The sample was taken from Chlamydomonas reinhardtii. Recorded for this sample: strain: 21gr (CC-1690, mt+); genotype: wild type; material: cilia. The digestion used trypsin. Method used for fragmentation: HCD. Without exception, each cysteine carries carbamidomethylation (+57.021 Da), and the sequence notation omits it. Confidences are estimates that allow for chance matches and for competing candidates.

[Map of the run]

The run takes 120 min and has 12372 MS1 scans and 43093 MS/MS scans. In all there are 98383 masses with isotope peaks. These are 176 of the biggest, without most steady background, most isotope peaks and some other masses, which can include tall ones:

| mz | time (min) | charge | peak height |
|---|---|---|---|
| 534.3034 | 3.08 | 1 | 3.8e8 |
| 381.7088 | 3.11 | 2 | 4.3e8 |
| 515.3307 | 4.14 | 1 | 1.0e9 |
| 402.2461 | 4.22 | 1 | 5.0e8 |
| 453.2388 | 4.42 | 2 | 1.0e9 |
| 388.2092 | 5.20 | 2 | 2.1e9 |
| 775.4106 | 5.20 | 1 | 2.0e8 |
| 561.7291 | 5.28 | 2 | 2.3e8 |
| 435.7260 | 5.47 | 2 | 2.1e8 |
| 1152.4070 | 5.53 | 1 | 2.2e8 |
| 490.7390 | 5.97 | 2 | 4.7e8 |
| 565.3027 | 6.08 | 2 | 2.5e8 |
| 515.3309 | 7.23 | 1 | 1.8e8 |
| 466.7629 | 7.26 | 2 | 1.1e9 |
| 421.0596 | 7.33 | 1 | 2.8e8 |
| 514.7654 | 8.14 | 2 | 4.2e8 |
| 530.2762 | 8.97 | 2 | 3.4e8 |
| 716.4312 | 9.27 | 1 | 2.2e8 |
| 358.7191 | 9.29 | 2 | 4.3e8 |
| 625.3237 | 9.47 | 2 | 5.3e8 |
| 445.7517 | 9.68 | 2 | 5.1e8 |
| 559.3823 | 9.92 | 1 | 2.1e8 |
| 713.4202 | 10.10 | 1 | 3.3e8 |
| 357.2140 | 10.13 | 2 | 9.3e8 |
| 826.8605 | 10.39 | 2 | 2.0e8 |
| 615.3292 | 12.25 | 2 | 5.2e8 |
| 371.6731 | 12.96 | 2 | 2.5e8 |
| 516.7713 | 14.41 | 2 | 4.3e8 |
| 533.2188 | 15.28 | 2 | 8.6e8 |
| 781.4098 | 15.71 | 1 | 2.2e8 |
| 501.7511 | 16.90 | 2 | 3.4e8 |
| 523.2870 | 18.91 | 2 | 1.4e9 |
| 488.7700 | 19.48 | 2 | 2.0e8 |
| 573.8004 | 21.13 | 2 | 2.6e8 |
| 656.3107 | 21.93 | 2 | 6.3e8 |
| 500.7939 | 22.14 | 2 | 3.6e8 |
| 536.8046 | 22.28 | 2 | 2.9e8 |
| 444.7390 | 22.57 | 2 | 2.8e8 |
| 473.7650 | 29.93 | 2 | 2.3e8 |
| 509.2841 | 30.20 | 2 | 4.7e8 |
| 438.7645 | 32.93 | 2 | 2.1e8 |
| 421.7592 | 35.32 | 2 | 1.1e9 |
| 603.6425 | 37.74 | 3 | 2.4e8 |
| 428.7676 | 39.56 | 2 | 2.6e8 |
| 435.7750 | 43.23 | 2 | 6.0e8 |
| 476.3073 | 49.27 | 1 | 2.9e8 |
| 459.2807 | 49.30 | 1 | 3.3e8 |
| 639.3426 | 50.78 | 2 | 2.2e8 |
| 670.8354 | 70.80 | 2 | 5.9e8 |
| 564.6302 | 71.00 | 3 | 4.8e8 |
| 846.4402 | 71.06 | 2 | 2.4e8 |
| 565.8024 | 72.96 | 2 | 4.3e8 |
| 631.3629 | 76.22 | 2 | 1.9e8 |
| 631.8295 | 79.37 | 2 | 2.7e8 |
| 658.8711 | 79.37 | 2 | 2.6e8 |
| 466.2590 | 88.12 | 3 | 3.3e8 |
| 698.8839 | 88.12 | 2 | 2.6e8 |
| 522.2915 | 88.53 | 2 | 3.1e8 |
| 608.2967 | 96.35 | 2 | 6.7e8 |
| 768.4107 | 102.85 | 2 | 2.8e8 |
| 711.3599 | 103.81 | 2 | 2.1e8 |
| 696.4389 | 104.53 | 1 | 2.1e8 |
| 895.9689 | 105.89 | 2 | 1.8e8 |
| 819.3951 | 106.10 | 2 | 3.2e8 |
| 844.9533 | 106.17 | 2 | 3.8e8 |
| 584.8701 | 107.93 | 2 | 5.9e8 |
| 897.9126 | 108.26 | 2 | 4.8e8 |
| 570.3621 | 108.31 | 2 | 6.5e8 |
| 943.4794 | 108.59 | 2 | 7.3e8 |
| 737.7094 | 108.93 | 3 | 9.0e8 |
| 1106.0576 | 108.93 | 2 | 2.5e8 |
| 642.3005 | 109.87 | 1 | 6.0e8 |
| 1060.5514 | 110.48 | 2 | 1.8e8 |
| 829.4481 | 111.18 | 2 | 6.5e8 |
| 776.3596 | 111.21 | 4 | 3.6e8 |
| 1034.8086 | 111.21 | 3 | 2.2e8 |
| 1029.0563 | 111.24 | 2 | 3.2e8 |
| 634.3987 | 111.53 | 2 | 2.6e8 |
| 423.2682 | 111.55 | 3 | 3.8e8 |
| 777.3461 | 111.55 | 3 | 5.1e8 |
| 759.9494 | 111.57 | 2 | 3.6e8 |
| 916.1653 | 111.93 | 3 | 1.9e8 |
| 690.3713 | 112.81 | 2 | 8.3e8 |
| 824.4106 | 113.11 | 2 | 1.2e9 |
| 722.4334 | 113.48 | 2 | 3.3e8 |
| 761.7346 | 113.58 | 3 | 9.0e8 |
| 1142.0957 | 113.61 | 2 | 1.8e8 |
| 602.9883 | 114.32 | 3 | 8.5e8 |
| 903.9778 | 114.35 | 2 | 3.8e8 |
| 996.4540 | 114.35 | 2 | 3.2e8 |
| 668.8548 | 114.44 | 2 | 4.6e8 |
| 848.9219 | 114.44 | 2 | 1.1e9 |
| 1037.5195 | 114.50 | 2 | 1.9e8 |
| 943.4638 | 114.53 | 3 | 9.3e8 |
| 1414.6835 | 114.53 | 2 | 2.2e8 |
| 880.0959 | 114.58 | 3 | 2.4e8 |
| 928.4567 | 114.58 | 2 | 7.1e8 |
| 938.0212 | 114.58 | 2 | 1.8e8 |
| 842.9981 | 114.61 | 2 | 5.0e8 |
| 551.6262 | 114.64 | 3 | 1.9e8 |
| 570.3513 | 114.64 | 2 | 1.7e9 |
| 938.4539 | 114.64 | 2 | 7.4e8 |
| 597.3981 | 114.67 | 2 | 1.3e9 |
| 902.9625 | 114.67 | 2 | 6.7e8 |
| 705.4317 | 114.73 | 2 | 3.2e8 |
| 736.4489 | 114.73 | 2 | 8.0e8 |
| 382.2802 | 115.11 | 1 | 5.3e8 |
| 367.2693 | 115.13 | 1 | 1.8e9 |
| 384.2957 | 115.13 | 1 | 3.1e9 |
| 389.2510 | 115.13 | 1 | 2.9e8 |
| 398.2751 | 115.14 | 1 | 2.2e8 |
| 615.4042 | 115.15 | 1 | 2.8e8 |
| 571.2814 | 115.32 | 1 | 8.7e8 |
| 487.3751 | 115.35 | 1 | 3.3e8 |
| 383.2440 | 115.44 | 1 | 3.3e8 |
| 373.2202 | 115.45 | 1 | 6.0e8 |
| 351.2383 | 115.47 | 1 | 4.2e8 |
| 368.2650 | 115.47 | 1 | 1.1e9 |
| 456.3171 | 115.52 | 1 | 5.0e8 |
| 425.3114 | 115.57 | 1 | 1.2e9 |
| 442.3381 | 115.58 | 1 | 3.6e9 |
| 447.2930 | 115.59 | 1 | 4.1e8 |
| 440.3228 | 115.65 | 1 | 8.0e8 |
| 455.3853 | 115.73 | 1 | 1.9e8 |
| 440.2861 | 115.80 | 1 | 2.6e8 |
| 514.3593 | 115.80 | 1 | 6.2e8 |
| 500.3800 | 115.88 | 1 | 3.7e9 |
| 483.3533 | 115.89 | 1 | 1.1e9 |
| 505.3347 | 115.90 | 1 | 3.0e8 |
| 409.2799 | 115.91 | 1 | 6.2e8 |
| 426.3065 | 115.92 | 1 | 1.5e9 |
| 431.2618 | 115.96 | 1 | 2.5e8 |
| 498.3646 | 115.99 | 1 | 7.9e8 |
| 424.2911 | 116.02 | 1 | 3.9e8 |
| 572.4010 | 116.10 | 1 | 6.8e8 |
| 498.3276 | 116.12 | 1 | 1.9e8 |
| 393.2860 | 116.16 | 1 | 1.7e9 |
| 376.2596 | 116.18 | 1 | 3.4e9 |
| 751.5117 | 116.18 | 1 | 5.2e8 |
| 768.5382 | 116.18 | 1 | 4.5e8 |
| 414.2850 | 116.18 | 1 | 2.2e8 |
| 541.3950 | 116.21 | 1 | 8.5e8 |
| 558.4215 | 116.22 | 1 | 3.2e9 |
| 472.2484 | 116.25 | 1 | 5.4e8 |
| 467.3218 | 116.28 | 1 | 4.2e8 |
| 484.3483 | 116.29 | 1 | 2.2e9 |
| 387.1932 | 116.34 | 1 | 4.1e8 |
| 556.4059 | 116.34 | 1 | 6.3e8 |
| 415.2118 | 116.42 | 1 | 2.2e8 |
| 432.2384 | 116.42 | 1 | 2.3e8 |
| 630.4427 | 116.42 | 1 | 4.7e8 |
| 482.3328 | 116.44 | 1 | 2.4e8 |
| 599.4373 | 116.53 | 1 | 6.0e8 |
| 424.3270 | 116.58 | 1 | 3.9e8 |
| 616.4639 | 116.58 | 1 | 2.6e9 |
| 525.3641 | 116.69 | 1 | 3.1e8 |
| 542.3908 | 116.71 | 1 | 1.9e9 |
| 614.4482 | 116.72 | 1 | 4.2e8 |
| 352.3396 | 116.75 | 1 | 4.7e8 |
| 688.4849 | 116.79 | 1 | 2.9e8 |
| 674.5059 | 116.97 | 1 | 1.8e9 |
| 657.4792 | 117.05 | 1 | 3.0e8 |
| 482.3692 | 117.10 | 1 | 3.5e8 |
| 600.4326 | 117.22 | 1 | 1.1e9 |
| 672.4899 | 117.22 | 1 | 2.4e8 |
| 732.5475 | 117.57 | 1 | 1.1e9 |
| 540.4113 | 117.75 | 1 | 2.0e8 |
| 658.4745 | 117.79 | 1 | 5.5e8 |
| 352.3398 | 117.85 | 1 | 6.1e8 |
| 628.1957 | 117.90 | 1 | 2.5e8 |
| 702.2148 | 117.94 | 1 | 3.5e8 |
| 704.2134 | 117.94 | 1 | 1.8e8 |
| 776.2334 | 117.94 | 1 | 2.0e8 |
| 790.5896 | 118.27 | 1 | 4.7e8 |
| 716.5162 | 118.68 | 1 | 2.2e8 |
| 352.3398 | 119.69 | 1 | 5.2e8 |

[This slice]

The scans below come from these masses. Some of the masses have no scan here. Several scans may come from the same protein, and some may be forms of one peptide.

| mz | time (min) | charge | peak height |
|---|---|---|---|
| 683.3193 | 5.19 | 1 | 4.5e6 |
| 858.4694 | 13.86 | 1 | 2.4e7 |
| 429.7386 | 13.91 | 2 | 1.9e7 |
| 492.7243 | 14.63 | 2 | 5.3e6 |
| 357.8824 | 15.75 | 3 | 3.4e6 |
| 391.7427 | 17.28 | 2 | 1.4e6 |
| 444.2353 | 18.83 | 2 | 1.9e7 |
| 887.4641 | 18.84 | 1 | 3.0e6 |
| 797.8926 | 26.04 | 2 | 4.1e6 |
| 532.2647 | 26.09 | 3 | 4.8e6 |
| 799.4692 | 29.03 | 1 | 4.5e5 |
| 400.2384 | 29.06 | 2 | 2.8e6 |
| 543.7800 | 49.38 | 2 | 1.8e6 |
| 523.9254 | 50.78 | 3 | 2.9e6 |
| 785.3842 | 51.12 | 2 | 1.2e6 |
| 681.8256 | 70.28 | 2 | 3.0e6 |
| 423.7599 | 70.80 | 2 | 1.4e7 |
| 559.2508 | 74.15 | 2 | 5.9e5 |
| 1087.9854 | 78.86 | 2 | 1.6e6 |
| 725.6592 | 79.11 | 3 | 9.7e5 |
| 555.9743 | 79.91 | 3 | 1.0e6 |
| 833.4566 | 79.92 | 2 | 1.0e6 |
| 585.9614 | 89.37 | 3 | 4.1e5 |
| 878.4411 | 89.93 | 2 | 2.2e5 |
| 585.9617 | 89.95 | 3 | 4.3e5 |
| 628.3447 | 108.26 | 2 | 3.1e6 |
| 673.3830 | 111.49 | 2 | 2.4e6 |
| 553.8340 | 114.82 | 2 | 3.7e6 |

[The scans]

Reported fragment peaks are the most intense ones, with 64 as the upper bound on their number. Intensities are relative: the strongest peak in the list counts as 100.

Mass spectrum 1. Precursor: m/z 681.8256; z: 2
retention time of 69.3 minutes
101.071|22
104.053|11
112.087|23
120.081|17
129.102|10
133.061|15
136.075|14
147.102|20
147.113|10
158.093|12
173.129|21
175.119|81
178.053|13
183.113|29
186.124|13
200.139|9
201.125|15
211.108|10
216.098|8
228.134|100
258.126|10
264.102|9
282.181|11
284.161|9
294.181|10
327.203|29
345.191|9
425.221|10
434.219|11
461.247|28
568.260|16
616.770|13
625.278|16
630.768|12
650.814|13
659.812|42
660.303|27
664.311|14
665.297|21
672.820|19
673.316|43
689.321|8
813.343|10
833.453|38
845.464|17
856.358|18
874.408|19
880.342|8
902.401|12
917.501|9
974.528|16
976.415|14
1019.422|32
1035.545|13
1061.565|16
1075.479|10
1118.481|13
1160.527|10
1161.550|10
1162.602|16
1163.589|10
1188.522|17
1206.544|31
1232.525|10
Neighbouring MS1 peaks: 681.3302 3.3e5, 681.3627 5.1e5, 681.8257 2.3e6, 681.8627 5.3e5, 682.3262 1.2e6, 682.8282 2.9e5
Peak identities: no ion series assigned
Rank 1: no confident match

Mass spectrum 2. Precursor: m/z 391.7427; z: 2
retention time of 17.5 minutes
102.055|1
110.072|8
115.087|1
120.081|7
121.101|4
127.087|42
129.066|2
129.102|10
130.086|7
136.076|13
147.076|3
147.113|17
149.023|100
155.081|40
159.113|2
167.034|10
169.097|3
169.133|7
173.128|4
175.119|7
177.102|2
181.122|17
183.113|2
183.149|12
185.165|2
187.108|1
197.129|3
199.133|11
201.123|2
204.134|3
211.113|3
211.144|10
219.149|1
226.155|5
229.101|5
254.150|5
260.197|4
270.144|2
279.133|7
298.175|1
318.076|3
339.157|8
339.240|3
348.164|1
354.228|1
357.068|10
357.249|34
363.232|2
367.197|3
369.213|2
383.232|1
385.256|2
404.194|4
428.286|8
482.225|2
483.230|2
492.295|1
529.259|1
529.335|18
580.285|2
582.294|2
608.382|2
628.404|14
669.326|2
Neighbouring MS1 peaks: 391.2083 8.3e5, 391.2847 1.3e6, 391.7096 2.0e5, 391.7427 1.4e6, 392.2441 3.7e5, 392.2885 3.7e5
Peak identities:
mz,ion
127.087,a2+
129.102,y1-H2O+
130.086,y1-NH3+
147.113,y1+
155.081,b2+
226.155,a3+
254.150,b3+
260.197,y2+
270.144,TAP internal
298.175,PVT internal
339.240,y3-H2O+
354.228,y7-H2O++
357.249,y3+
363.232,y7++
369.213,PVTA internal
383.232,prec-NH3++
428.286,y4+
529.335,y5+
628.404,y6+
Rank 1: GPVTAPLK, 99%
Source protein: Uncharacterized protein (CHLRE_12g486700v5, A0A2K3D2E6)

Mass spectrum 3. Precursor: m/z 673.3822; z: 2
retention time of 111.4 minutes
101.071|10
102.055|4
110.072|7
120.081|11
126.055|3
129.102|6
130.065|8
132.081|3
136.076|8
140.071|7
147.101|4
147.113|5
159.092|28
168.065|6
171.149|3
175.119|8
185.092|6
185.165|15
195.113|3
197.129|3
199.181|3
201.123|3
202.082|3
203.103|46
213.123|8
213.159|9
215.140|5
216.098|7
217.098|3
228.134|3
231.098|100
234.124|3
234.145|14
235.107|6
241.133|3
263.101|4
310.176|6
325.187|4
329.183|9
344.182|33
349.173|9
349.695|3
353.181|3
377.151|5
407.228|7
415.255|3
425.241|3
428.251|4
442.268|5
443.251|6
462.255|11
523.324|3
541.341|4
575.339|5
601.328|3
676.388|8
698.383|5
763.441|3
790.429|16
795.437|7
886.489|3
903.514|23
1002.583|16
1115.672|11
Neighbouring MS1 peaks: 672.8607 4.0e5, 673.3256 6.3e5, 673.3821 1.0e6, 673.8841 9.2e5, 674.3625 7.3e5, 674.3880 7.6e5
Peak identities:
mz,ion
102.055,E immonium
129.102,y1-H2O+
147.113,y1+
185.165,IV-CO internal
197.129,TL-H2O internal
203.103,a2+
213.159,IV internal
215.140,TL internal
216.098,NT internal
228.134,IN internal
231.098,b2+
234.145,y2+
329.183,INT internal
344.182,b3+
349.173,y3+
415.255,a4+
425.241,b4-H2O+
428.251,VINT internal
442.268,INTL internal
443.251,b4+
462.255,y4+
575.339,y5+
676.388,y6+
790.429,y7+
886.489,y8-NH3+
903.514,y8+
1002.583,y9+
1115.672,y10+
Rank 1: TEIVINTLLDSK, 99%
Source protein: Central apparatus associated protein C1a-86 (CHLRE_02g112100v5, Q45QX3)

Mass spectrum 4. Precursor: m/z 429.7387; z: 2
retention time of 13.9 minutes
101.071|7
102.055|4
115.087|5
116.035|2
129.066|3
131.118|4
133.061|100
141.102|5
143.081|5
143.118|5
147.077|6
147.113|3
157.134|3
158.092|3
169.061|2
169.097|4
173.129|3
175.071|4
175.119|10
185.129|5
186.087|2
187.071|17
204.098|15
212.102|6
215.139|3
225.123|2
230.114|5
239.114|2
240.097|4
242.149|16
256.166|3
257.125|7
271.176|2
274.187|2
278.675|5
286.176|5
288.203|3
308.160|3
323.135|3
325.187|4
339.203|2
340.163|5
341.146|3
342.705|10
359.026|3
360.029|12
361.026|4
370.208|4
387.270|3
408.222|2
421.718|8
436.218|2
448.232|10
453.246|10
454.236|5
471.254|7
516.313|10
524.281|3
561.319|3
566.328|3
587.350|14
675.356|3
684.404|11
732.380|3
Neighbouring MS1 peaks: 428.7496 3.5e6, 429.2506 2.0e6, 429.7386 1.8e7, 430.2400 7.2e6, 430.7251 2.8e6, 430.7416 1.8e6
Peak identities:
mz,ion
102.055,E immonium
147.077,a2+
158.092,y1-NH3+
175.071,b2+
175.119,y1+
274.187,y2+
342.705,y6++
387.270,y3+
516.313,y4+
587.350,y5+
684.404,y6+
Rank 1: SSPAEIVR, 99%
Source protein: Central apparatus associated protein C1a-86 (CHLRE_02g112100v5, Q45QX3)

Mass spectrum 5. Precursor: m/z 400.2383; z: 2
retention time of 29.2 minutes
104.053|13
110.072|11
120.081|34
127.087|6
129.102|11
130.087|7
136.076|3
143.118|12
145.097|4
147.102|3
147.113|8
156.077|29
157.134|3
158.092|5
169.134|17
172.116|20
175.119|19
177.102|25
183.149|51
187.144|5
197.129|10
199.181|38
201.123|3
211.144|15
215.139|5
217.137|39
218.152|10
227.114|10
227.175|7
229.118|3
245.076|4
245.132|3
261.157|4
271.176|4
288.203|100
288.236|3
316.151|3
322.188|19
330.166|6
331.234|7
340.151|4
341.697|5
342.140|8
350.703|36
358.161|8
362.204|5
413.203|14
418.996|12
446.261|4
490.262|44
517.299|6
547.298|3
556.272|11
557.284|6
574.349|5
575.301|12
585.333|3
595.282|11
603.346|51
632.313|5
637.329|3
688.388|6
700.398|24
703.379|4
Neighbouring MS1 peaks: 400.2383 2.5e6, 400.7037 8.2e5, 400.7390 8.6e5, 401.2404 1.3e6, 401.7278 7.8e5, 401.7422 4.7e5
Peak identities:
mz,ion
158.092,y1-NH3+
169.134,a2+
175.119,y1+
197.129,b2+
271.176,y2-NH3+
288.203,y2+
316.151,LSD internal
341.697,y6-H2O++
350.703,y6++
413.203,PLSD internal
490.262,y4+
585.333,y5-H2O+
603.346,y5+
700.398,y6+
Rank 1: VPLSDLR, 98%
Source protein: Central apparatus associated protein C1a-86 (CHLRE_02g112100v5, Q45QX3)

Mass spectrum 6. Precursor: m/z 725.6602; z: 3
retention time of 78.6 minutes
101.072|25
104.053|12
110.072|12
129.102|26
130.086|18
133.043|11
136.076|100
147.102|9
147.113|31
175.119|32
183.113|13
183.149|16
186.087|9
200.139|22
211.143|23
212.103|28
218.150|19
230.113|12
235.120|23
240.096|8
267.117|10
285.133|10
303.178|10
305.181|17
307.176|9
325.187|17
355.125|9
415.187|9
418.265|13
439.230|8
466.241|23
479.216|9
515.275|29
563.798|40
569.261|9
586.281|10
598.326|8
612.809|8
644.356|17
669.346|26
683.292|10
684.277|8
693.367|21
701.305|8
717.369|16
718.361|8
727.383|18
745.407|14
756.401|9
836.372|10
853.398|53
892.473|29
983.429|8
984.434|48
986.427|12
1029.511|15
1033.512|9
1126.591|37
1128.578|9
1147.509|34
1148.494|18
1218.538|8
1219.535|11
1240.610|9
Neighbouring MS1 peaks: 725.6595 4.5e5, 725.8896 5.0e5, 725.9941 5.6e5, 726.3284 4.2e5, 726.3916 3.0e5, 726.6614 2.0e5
Peak identities:
mz,ion
101.072,a1+
104.053,M immonium
133.043,C(cam) immonium
136.076,Y immonium
175.119,y1+
200.139,a2+
303.178,y2+
439.230,b4-H2O+
466.241,y3+
569.261,b5-NH3+
586.281,b5+
683.292,b6-H2O+
684.277,b6-NH3+
693.367,y5+
701.305,b6+
836.372,y6-NH3+
853.398,y6+
984.434,y7+
1147.509,y8+
1218.538,y9+
1219.535,y9+ isotope
Rank 1: QVTQEDQQAYMCNLYQR, 98%
Source protein: Uncharacterized protein (CHLRE_10g450450v5, A0A2K3DB52)
Probable co-eluting peptide: LPNPHFTPELSAK, 2+, precursor 725.89. Ions: y1+ 147.113, b2+ 211.143, y2+ 218.150, y3+ 305.181, b3+ 325.187, y4+ 418.265, y7+ 745.407, y8+ 892.473, b9+ 1033.512, y10+ 1126.591

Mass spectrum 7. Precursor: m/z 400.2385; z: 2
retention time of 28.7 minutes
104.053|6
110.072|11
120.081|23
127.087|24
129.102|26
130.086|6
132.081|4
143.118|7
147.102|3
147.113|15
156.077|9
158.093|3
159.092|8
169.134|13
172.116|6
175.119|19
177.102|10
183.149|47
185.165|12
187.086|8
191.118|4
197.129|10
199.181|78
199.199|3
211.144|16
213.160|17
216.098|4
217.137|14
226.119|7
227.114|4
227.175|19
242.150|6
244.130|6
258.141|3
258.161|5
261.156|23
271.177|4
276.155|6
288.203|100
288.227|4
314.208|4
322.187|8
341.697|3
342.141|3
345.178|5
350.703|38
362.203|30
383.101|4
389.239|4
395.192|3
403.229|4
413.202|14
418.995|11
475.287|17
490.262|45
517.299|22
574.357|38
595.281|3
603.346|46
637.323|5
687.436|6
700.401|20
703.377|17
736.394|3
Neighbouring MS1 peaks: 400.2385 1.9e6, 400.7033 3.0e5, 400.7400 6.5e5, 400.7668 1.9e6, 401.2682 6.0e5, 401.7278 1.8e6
The same precursor as scan 5. Shared peaks include that scan's b2+, y1+, y2+, y4+, y5+, y6+ and y6++.
Peak identities:
mz,ion
158.093,y1-NH3+
169.134,a2+
175.119,y1+
197.129,b2+
271.177,y2-NH3+
288.203,y2+
341.697,y6-H2O++
350.703,y6++
403.229,y3+
413.202,PLSD internal
490.262,y4+
603.346,y5+
700.401,y6+
Rank 1: VPLSDLR, 99%
Source protein: Central apparatus associated protein C1a-86 (CHLRE_02g112100v5, Q45QX3)

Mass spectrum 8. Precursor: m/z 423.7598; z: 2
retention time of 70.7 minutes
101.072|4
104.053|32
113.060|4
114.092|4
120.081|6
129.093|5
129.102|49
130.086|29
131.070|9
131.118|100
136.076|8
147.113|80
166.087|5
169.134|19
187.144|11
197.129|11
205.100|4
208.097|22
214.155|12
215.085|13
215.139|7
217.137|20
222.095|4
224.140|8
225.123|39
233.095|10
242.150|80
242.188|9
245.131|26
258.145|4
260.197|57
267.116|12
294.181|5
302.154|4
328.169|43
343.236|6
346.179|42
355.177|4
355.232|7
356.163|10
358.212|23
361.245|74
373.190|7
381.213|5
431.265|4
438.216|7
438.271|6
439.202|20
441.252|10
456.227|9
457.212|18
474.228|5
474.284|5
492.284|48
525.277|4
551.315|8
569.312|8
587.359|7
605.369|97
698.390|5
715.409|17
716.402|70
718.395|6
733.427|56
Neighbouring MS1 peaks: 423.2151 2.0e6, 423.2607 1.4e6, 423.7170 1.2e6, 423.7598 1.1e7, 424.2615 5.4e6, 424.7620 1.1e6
Peak identities:
mz,ion
101.072,Q immonium
104.053,M immonium
129.102,y1-H2O+
130.086,y1-NH3+
147.113,y1+
187.144,TL-CO internal
197.129,TL-H2O internal
205.100,MT-CO internal
214.155,a2+
215.085,MT-H2O internal
215.139,TL internal
217.137,LM-CO internal
224.140,b2-H2O+
225.123,b2-NH3+
233.095,MT internal
242.150,b2+
242.188,y2-H2O+
245.131,LM internal
260.197,y2+
294.181,y5-H2O++
328.169,LMT-H2O internal
343.236,y3-H2O+
346.179,LMT internal
355.232,b3+
358.212,y6-H2O++
361.245,y3+
373.190,QLM internal
492.284,y4+
569.312,b5-H2O+
587.359,y5-H2O+
605.369,y5+
716.402,y6-NH3+
733.427,y6+
Rank 1: IQLMTLK, 99%
Source protein: Uncharacterized protein (CHLRE_10g450450v5, A0A2K3DB52)

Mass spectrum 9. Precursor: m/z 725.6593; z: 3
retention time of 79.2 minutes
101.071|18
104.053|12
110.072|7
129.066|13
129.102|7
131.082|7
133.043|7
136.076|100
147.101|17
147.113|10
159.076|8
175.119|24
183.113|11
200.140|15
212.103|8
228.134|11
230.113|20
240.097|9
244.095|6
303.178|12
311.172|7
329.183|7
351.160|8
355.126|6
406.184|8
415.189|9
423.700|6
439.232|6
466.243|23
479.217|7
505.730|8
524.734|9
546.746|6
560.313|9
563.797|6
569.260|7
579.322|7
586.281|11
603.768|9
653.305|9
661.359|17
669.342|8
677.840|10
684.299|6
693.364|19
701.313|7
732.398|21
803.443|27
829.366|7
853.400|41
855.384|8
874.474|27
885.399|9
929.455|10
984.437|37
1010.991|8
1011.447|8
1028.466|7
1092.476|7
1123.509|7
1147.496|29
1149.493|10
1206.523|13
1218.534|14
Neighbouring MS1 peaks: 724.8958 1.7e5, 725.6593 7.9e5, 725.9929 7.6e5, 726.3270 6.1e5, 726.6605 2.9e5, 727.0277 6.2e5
The same precursor as scan 6. The peaks in common include that scan's y1+, y2+, y3+, y5+, y6+, y7+, y8+ and y9+.
Peak identities:
mz,ion
101.071,a1+
104.053,M immonium
133.043,C(cam) immonium
136.076,Y immonium
175.119,y1+
200.140,a2+
212.103,TQ-H2O internal
228.134,b2+
230.113,TQ internal
244.095,DQ internal
303.178,y2+
311.172,b3-H2O+
329.183,b3+
439.232,b4-H2O+
466.243,y3+
569.260,b5-NH3+
579.322,y4+
586.281,b5+
693.364,y5+
701.313,b6+
829.366,b7+
853.400,y6+
984.437,y7+
1011.447,b9-NH3+
1028.466,b9+
1147.496,y8+
1218.534,y9+
Rank 1: QVTQEDQQAYMCNLYQR, 99%
Source protein: Uncharacterized protein (CHLRE_10g450450v5, A0A2K3DB52)

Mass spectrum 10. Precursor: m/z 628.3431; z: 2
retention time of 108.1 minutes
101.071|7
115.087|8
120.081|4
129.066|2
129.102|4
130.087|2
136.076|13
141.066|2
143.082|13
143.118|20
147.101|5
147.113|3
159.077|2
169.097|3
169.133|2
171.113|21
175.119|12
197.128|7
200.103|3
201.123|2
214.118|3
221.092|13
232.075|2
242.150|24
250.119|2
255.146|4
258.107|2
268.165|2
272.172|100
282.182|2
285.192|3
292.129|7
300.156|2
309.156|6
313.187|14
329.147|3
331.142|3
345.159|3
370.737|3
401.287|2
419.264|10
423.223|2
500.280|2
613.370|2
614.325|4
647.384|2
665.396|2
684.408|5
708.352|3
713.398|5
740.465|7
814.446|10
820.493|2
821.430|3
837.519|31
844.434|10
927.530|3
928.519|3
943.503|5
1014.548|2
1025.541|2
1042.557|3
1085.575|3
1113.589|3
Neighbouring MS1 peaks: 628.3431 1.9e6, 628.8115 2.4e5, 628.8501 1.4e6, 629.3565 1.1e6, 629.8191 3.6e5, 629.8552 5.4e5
Peak identities:
mz,ion
115.087,AA-CO internal
143.082,AA internal
143.118,a2+
171.113,b2+
175.119,y1+
232.075,CA internal
242.150,b3+
255.146,y2-NH3+
272.172,y2+
285.192,a4+
313.187,b4+
331.142,AVC internal
345.159,CAL internal
500.280,y4+
613.370,y5+
684.408,y6+
844.434,y7+
943.503,y8+
1014.548,y9+
1085.575,y10+
Rank 1: AVAAVCALLDPR, 90%
Source protein: Central apparatus associated protein C1a-86 (CHLRE_02g112100v5, Q45QX3)
Probable co-eluting peptide: YGAQPPIELLR, 2+, precursor 628.85. Ions: b2+ 221.092, b3+ 292.129, y3+ 401.287, y6+ 740.465, y7+ 837.519

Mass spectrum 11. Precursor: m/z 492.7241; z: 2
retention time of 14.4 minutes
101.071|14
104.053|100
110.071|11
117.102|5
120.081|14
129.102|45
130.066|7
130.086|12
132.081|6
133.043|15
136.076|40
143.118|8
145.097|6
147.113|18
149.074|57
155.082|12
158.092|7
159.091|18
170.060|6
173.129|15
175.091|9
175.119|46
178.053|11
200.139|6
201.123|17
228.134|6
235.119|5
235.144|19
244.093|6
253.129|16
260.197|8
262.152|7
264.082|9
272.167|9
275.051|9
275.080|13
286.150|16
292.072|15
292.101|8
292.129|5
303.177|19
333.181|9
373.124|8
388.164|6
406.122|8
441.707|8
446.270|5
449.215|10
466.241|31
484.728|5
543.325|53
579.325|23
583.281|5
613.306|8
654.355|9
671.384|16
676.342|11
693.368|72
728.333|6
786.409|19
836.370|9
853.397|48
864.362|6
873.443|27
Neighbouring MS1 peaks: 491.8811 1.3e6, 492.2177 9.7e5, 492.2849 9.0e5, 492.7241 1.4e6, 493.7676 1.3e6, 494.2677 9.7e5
Compared with scan 9, this peptide measures about 1190.52 Da lighter. The peaks in common include that scan's y1+, y2+, y3+, y4+, y5+ and y6+.
Peak identities:
mz,ion
101.071,Q immonium
104.053,M immonium
133.043,C(cam) immonium
136.076,Y immonium
158.092,y1-NH3+
175.119,y1+
200.139,NL-CO internal
228.134,NL internal
264.082,a2+
275.080,CN internal
286.150,y2-NH3+
292.129,YQ internal
303.177,y2+
388.164,CNL internal
406.122,b3+
449.215,y3-NH3+
466.241,y3+
579.325,y4+
676.342,y5-NH3+
693.368,y5+
836.370,y6-NH3+
853.397,y6+
Rank 1: MCNLYQR, 99%
Source protein: Uncharacterized protein (CHLRE_10g450450v5, A0A2K3DB52)

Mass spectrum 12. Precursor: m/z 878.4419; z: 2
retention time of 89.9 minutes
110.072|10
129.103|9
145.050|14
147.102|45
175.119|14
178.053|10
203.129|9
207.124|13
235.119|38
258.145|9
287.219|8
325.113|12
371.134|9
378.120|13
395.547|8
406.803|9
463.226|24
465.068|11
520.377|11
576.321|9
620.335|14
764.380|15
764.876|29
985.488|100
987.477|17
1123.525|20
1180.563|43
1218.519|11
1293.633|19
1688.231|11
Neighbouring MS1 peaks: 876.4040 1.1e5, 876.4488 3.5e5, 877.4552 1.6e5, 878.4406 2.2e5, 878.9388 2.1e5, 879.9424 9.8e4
Peak identities:
mz,ion
110.072,H immonium
175.119,y1+
258.145,TGV internal
463.226,b4+
576.321,b5+
620.335,y6+
764.380,y15++
1123.525,y11+
1180.563,y12+
1293.633,y13+
Rank 1: DLPHLGPGAYDSTGVTR, 90%
Source protein: Uncharacterized protein (CHLRE_12g486700v5, A0A2K3D2E6)

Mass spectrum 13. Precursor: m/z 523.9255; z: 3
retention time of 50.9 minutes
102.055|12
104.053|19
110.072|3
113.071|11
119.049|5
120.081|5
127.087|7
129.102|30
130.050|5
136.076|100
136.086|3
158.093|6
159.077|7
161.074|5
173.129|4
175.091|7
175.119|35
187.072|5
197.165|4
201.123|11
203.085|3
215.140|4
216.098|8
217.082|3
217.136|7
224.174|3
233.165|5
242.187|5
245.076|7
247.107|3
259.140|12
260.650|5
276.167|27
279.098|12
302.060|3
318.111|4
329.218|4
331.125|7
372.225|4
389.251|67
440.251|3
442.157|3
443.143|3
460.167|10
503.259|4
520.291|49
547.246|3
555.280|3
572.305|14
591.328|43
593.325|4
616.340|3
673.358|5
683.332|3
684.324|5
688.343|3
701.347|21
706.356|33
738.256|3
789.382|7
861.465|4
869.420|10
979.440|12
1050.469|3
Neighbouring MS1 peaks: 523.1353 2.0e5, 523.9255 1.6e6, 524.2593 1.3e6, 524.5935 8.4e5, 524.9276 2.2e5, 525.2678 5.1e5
Peak identities:
mz,ion
102.055,E immonium
104.053,M immonium
136.076,Y immonium
158.093,y1-NH3+
159.077,DA-CO internal
173.129,IS-CO internal
175.091,AM-CO internal
175.119,y1+
187.072,DA internal
201.123,IS internal
203.085,AM internal
215.140,IT internal
216.098,SQ internal
217.082,DE-CO internal
224.174,b2-H2O+
242.187,b2+
245.076,DE internal
259.140,y2-NH3+
260.650,y4++
276.167,y2+
279.098,YD internal
318.111,DAM internal
329.218,b3+
331.125,SQD internal
372.225,y3-NH3+
389.251,y3+
440.251,b4-NH3+
460.167,SQDE internal
520.291,y4+
555.280,b5-NH3+
572.305,b5+
591.328,y5+
683.332,b6-H2O+
684.324,b6-NH3+
688.343,y6-H2O+
701.347,b6+
706.356,y6+
869.420,y7+
979.440,b8+
1050.469,b9+
Rank 1: KISQDEYDAMITR, 99%
Source protein: Uncharacterized protein (CHLRE_10g450450v5, A0A2K3DB52)

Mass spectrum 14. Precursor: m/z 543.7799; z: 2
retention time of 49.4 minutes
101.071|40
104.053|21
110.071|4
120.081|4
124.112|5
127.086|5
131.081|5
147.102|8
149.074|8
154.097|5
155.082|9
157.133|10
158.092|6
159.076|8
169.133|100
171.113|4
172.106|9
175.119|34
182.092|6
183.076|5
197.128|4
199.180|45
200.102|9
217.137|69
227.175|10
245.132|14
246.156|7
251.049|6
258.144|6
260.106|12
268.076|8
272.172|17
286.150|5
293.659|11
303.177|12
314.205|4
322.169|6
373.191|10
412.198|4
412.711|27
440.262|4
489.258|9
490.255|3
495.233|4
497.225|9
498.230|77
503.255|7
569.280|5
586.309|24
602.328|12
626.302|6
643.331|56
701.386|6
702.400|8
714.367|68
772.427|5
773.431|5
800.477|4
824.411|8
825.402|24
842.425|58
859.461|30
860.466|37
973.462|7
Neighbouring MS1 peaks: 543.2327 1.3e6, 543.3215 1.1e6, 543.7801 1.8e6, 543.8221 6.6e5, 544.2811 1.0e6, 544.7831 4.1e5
Peak identities:
mz,ion
101.071,Q immonium
104.053,M immonium
127.086,GP-CO internal
155.082,GP internal
158.092,y1-NH3+
172.106,QA-CO internal
175.119,y1+
200.102,QA internal
217.137,a2+
245.132,b2+
260.106,MQ internal
286.150,y2-NH3+
293.659,y4++
303.177,y2+
322.169,y5++
373.191,b3+
412.198,PWQ internal
489.258,y3+
569.280,y4-NH3+
586.309,y4+
626.302,y5-NH3+
643.331,y5+
714.367,y6+
825.402,y7-NH3+
842.425,y7+
973.462,y8+
Rank 1: LMQAGPWQR, 99%
Source protein: Central apparatus associated protein C1a-86 (CHLRE_02g112100v5, Q45QX3)

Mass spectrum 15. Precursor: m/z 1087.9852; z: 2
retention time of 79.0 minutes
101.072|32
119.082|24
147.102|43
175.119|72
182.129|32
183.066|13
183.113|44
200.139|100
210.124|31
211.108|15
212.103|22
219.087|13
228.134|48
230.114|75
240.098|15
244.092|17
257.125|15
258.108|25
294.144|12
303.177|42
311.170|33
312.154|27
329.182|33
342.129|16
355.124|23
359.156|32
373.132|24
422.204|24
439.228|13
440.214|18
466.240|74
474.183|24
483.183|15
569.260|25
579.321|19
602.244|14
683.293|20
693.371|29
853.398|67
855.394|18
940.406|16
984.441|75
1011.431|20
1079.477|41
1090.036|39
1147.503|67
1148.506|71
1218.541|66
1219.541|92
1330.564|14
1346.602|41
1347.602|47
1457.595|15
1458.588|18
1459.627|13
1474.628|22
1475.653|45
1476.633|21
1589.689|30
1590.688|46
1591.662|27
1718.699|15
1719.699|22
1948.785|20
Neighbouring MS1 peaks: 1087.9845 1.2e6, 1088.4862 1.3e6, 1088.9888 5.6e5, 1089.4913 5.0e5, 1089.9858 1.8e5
The same neutral mass as scan 9, in a different charge state and at about the same time. Recurring here: that scan's y2+, y3+, y4+, y5+, y6+, y7+, y8+ and y9+.
Peak identities:
mz,ion
101.072,a1+
175.119,y1+
200.139,a2+
210.124,b2-H2O+
211.108,b2-NH3+
212.103,TQ-H2O internal
228.134,b2+
230.114,TQ internal
240.098,QE-H2O internal
244.092,DQ internal
257.125,QQ internal
258.108,QE internal
303.177,y2+
311.170,b3-H2O+
312.154,b3-NH3+
329.182,b3+
359.156,TQE internal
439.228,b4-H2O+
440.214,b4-NH3+
466.240,y3+
474.183,TQED internal
569.260,b5-NH3+
579.321,y4+
683.293,b6-H2O+
693.371,y5+
853.398,y6+
940.406,b8-NH3+
984.441,y7+
1011.431,b9-NH3+
1079.477,prec-NH3++
1147.503,y8+
1148.506,y8+ isotope
1218.541,y9+
1219.541,y9+ isotope
1346.602,y10+
1347.602,y10+ isotope
1589.689,y12+
1590.688,y12+ isotope
Rank 1: QVTQEDQQAYMCNLYQR, 99%
Source protein: Uncharacterized protein (CHLRE_10g450450v5, A0A2K3DB52)

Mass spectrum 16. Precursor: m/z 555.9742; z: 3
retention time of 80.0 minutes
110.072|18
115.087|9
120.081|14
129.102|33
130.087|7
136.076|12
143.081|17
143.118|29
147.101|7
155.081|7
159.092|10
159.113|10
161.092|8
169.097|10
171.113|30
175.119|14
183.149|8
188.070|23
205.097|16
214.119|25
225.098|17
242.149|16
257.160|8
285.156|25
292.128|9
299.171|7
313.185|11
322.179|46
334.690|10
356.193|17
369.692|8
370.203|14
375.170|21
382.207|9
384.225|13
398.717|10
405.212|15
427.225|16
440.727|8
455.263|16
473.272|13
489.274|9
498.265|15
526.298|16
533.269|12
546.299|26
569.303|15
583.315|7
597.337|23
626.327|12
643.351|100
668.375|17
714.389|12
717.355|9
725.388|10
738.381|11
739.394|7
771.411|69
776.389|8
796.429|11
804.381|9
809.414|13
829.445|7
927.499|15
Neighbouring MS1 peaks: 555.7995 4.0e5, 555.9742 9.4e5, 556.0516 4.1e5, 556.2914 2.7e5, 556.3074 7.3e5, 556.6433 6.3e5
Peak identities:
mz,ion
115.087,AA-CO internal
143.081,AA internal
143.118,a2+
155.081,PG internal
169.097,AP internal
171.113,b2+
175.119,y1+
214.119,AAA internal
242.149,b3+
285.156,AAAA internal
299.171,AAGV internal
313.185,b4+
322.179,y7++
384.225,b5+
427.225,y10-NH3++
455.263,b6+
489.274,y5+
526.298,b7+
546.299,y6+
597.337,b8+
626.327,y7-NH3+
643.351,y7+
668.375,b9+
714.389,y8+
739.394,y19-H2O++
771.411,y9+
796.429,b11+
927.499,y11+
Rank 1: VAAAAAAAAAGVGAPGSGLGR, 99%
Source protein: Central apparatus associated protein C1a-86 (CHLRE_02g112100v5, Q45QX3)

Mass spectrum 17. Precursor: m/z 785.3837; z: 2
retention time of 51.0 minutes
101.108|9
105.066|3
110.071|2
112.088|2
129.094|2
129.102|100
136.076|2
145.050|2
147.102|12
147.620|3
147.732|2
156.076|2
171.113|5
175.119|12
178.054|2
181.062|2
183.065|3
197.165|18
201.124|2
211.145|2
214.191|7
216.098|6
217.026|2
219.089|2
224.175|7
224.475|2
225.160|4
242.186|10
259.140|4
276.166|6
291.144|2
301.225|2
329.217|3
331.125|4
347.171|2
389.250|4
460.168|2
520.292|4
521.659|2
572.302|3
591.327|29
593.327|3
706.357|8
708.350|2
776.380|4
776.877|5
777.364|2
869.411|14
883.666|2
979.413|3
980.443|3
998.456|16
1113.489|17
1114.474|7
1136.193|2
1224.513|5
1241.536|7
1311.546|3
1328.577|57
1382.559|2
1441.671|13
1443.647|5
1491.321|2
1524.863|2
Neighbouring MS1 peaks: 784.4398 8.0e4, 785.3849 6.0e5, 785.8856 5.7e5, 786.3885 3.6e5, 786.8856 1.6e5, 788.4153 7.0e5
The same neutral mass as scan 13, at another charge and at about the same time. The peaks in common include that scan's b5+, y1+, y2+, y3+, y4+, y5+, y6+ and y7+.
Peak identities:
mz,ion
101.108,a1+
112.088,R-NH3 immonium
136.076,Y immonium
175.119,y1+
201.124,IS internal
214.191,a2+
216.098,SQ internal
224.175,b2-H2O+
225.160,b2-NH3+
242.186,b2+
259.140,y2-NH3+
276.166,y2+
301.225,a3+
329.217,b3+
331.125,SQD internal
389.250,y3+
460.168,SQDE internal
520.292,y4+
572.302,b5+
591.327,y5+
706.357,y6+
776.380,prec-H2O++
776.877,prec-NH3++
869.411,y7+
980.443,y8-H2O+
998.456,y8+
1113.489,y9+
1224.513,y10-NH3+
1241.536,y10+
1311.546,y11-NH3+
1328.577,y11+
1441.671,y12+
Rank 1: KISQDEYDAMITR, 99%
Source protein: Uncharacterized protein (CHLRE_10g450450v5, A0A2K3DB52)

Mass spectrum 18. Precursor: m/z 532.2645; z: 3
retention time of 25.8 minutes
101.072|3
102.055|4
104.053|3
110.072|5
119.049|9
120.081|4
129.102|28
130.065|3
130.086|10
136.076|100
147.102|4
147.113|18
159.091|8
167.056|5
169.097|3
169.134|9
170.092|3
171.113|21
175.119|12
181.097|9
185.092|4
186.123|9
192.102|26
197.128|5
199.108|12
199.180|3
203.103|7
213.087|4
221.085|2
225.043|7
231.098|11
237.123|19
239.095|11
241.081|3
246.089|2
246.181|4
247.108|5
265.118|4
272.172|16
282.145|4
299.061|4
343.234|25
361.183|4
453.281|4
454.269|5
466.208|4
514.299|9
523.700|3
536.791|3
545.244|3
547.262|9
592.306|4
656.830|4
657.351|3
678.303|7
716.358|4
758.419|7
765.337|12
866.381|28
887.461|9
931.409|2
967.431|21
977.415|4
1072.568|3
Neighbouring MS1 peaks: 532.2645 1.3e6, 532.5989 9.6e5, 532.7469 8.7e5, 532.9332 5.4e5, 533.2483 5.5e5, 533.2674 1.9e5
Peak identities:
mz,ion
101.072,Q immonium
102.055,E immonium
129.102,y1-H2O+
130.086,y1-NH3+
136.076,Y immonium
147.113,y1+
159.091,W immonium
237.123,a2+
246.181,y2+
247.108,b2-H2O+
265.118,b2+
343.234,y3+
453.281,y4-H2O+
454.269,y4-NH3+
536.791,y9++
592.306,y10-H2O++
656.830,y11-H2O++
716.358,y12++
758.419,y6+
887.461,y7+
1072.568,y9+
Rank 1: YTEEGKETWQPVK, 99%
Source protein: Uncharacterized protein (CHLRE_10g450450v5, A0A2K3DB52)

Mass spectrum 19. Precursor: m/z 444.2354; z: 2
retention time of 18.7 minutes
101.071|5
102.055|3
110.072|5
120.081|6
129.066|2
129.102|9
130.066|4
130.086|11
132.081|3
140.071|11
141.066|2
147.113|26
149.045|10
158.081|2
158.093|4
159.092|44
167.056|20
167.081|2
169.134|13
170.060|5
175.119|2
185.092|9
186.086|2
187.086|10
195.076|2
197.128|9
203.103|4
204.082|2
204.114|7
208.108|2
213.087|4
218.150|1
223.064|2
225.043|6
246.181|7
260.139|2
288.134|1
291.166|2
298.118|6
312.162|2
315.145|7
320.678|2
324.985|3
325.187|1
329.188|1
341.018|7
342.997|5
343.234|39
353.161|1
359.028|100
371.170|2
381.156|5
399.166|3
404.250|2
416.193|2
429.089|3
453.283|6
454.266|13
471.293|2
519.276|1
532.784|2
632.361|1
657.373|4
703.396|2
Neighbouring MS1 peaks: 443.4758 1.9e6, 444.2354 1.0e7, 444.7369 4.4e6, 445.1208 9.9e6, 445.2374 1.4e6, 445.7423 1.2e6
Compared with scan 18, the neutral mass is about 707.32 Da lighter. Recurring here: that scan's y1+, y2+ and y3+.
Peak identities:
mz,ion
101.071,Q immonium
102.055,a1+
129.102,y1-H2O+
130.086,y1-NH3+
147.113,y1+
159.092,W immonium
203.103,a2+
213.087,b2-H2O+
246.181,y2+
320.678,y5-NH3++
325.187,QPV internal
329.188,y5++
343.234,y3+
399.166,b3-H2O+
416.193,TWQ internal
453.283,y4-H2O+
454.266,y4-NH3+
471.293,y4+
657.373,y5+
Rank 1: ETWQPVK, 99%
Source protein: Uncharacterized protein (CHLRE_10g450450v5, A0A2K3DB52)

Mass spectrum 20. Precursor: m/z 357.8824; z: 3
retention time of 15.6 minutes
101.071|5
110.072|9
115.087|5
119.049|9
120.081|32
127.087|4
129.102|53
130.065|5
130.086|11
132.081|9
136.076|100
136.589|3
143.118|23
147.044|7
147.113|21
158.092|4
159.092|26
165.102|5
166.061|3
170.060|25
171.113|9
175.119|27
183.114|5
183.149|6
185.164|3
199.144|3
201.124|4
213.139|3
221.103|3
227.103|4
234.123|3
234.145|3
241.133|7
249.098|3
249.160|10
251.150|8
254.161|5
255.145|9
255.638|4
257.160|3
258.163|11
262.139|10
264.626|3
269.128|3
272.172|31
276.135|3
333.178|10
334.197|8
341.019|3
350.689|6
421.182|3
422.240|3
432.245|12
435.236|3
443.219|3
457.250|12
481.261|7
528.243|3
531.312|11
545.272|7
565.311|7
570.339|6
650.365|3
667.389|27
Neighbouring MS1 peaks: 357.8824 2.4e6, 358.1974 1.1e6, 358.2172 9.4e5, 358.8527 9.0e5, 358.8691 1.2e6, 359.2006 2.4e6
Peak identities:
mz,ion
101.071,Q immonium
136.076,Y immonium
136.589,y2++
158.092,y1-NH3+
175.119,y1+
249.160,a2+
254.161,y2-H2O+
255.145,y2-NH3+
272.172,y2+
334.197,y6++
457.250,y4+
570.339,y5+
650.365,y6-NH3+
667.389,y6+
Rank 1: YLKPLGQPR, 99%
Source protein: Uncharacterized protein (CHLRE_10g450450v5, A0A2K3DB52)

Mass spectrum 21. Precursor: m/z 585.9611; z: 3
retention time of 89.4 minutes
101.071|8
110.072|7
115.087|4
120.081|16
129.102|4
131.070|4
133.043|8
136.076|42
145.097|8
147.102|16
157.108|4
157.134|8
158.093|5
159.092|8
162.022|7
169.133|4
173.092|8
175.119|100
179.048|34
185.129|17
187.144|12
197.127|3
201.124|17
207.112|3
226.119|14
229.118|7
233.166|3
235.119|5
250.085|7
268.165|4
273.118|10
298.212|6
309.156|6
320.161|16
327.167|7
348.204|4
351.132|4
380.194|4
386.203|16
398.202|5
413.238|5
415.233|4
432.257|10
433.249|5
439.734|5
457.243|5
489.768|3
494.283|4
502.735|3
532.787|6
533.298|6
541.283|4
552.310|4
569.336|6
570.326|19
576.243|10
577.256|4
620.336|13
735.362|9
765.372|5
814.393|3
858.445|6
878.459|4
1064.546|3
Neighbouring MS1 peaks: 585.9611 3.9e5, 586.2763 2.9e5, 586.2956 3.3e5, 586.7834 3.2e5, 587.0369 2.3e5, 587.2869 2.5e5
Peak identities:
mz,ion
110.072,H immonium
136.076,Y immonium
157.108,y1-H2O+
158.093,y1-NH3+
175.119,y1+
201.124,a2+
226.119,PGA internal
229.118,b2+
268.165,LGP internal
348.204,LPH internal
415.233,y4-NH3+
432.257,y4+
620.336,y6+
735.362,y7+
858.445,b9+
Rank 1: DLPHLGPGAYDSTGVTR, 90%
Source protein: Uncharacterized protein (CHLRE_12g486700v5, A0A2K3D2E6)

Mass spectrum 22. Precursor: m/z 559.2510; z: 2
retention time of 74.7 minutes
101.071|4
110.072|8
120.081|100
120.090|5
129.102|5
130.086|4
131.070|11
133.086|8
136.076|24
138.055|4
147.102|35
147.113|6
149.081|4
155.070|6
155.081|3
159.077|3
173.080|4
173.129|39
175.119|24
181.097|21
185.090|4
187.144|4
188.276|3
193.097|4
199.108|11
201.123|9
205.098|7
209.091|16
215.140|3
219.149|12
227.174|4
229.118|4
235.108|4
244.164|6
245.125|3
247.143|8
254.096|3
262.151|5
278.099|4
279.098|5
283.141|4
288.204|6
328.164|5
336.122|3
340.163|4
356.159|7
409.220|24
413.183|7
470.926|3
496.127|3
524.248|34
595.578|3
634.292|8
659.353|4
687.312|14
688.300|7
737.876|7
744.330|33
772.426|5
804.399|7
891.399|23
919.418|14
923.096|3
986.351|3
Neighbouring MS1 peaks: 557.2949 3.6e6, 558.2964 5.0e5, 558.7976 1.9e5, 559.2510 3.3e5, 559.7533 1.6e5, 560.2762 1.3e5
Peak identities:
mz,ion
120.081,F immonium
136.076,Y immonium
175.119,y1+
199.108,a2+
205.098,FG internal
209.091,b2-H2O+
235.108,FS internal
245.125,y2-NH3+
262.151,y2+
279.098,YD internal
356.159,b3-H2O+
409.220,y3+
413.183,b4-H2O+
524.248,y4+
687.312,y5+
744.330,y6+
891.399,y7+
Rank 1: EPFGYDFSR, 99%
Source protein: Central apparatus associated protein C1a-86 (CHLRE_02g112100v5, Q45QX3)

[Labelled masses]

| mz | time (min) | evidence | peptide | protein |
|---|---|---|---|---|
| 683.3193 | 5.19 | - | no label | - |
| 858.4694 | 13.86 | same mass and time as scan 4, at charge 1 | SSPAEIVR | Central apparatus associated protein C1a-86 (Q45QX3) |
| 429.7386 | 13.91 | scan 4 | SSPAEIVR | Central apparatus associated protein C1a-86 (Q45QX3) |
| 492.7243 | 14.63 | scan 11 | MCNLYQR | Uncharacterized protein (A0A2K3DB52) |
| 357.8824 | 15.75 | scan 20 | YLKPLGQPR | Uncharacterized protein (A0A2K3DB52) |
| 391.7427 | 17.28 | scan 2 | GPVTAPLK | Uncharacterized protein (A0A2K3D2E6) |
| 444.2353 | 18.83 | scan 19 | ETWQPVK | Uncharacterized protein (A0A2K3DB52) |
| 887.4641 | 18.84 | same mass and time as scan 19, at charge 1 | ETWQPVK | Uncharacterized protein (A0A2K3DB52) |
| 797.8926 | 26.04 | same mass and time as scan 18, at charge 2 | YTEEGKETWQPVK | Uncharacterized protein (A0A2K3DB52) |
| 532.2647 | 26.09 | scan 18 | YTEEGKETWQPVK | Uncharacterized protein (A0A2K3DB52) |
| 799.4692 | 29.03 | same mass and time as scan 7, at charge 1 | VPLSDLR | Central apparatus associated protein C1a-86 (Q45QX3) |
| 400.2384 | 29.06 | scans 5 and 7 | VPLSDLR | Central apparatus associated protein C1a-86 (Q45QX3) |
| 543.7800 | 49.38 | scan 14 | LMQAGPWQR | Central apparatus associated protein C1a-86 (Q45QX3) |
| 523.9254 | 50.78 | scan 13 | KISQDEYDAMITR | Uncharacterized protein (A0A2K3DB52) |
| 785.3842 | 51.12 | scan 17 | KISQDEYDAMITR | Uncharacterized protein (A0A2K3DB52) |
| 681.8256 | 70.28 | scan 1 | no label | - |
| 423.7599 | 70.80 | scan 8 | IQLMTLK | Uncharacterized protein (A0A2K3DB52) |
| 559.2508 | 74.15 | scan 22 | EPFGYDFSR | Central apparatus associated protein C1a-86 (Q45QX3) |
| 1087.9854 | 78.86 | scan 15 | QVTQEDQQAYMCNLYQR | Uncharacterized protein (A0A2K3DB52) |
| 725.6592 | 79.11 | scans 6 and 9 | QVTQEDQQAYMCNLYQR | Uncharacterized protein (A0A2K3DB52) |
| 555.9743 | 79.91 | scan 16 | VAAAAAAAAAGVGAPGSGLGR | Central apparatus associated protein C1a-86 (Q45QX3) |
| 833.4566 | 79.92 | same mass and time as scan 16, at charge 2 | VAAAAAAAAAGVGAPGSGLGR | Central apparatus associated protein C1a-86 (Q45QX3) |
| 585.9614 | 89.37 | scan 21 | DLPHLGPGAYDSTGVTR | Uncharacterized protein (A0A2K3D2E6) |
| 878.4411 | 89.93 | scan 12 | DLPHLGPGAYDSTGVTR | Uncharacterized protein (A0A2K3D2E6) |
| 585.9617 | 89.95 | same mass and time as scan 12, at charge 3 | DLPHLGPGAYDSTGVTR | Uncharacterized protein (A0A2K3D2E6) |
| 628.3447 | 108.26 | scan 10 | AVAAVCALLDPR | Central apparatus associated protein C1a-86 (Q45QX3) |
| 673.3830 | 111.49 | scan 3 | TEIVINTLLDSK | Central apparatus associated protein C1a-86 (Q45QX3) |
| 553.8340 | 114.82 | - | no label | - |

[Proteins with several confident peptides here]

- Scans 2, 12 and 21: 2 peptides of Uncharacterized protein (CHLRE_12g486700v5, A0A2K3D2E6). These scans cover residues 15-22 and 149-165 of its 384 residues.
- Scans 3, 4, 5, 7, 10, 14, 16 and 22: 7 peptides of Central apparatus associated protein C1a-86 (CHLRE_02g112100v5, Q45QX3). These scans cover residues 78-86, 227-238, 384-395, 398-406, 530-537, 587-593 and 772-792 of its 835 residues.
- Scans 6, 8, 9, 11, 13, 15, 17, 18, 19 and 20: 7 peptides of Uncharacterized protein (CHLRE_10g450450v5, A0A2K3DB52). These scans cover residues 435-447, 462-498 and 514-522 of its 524 residues.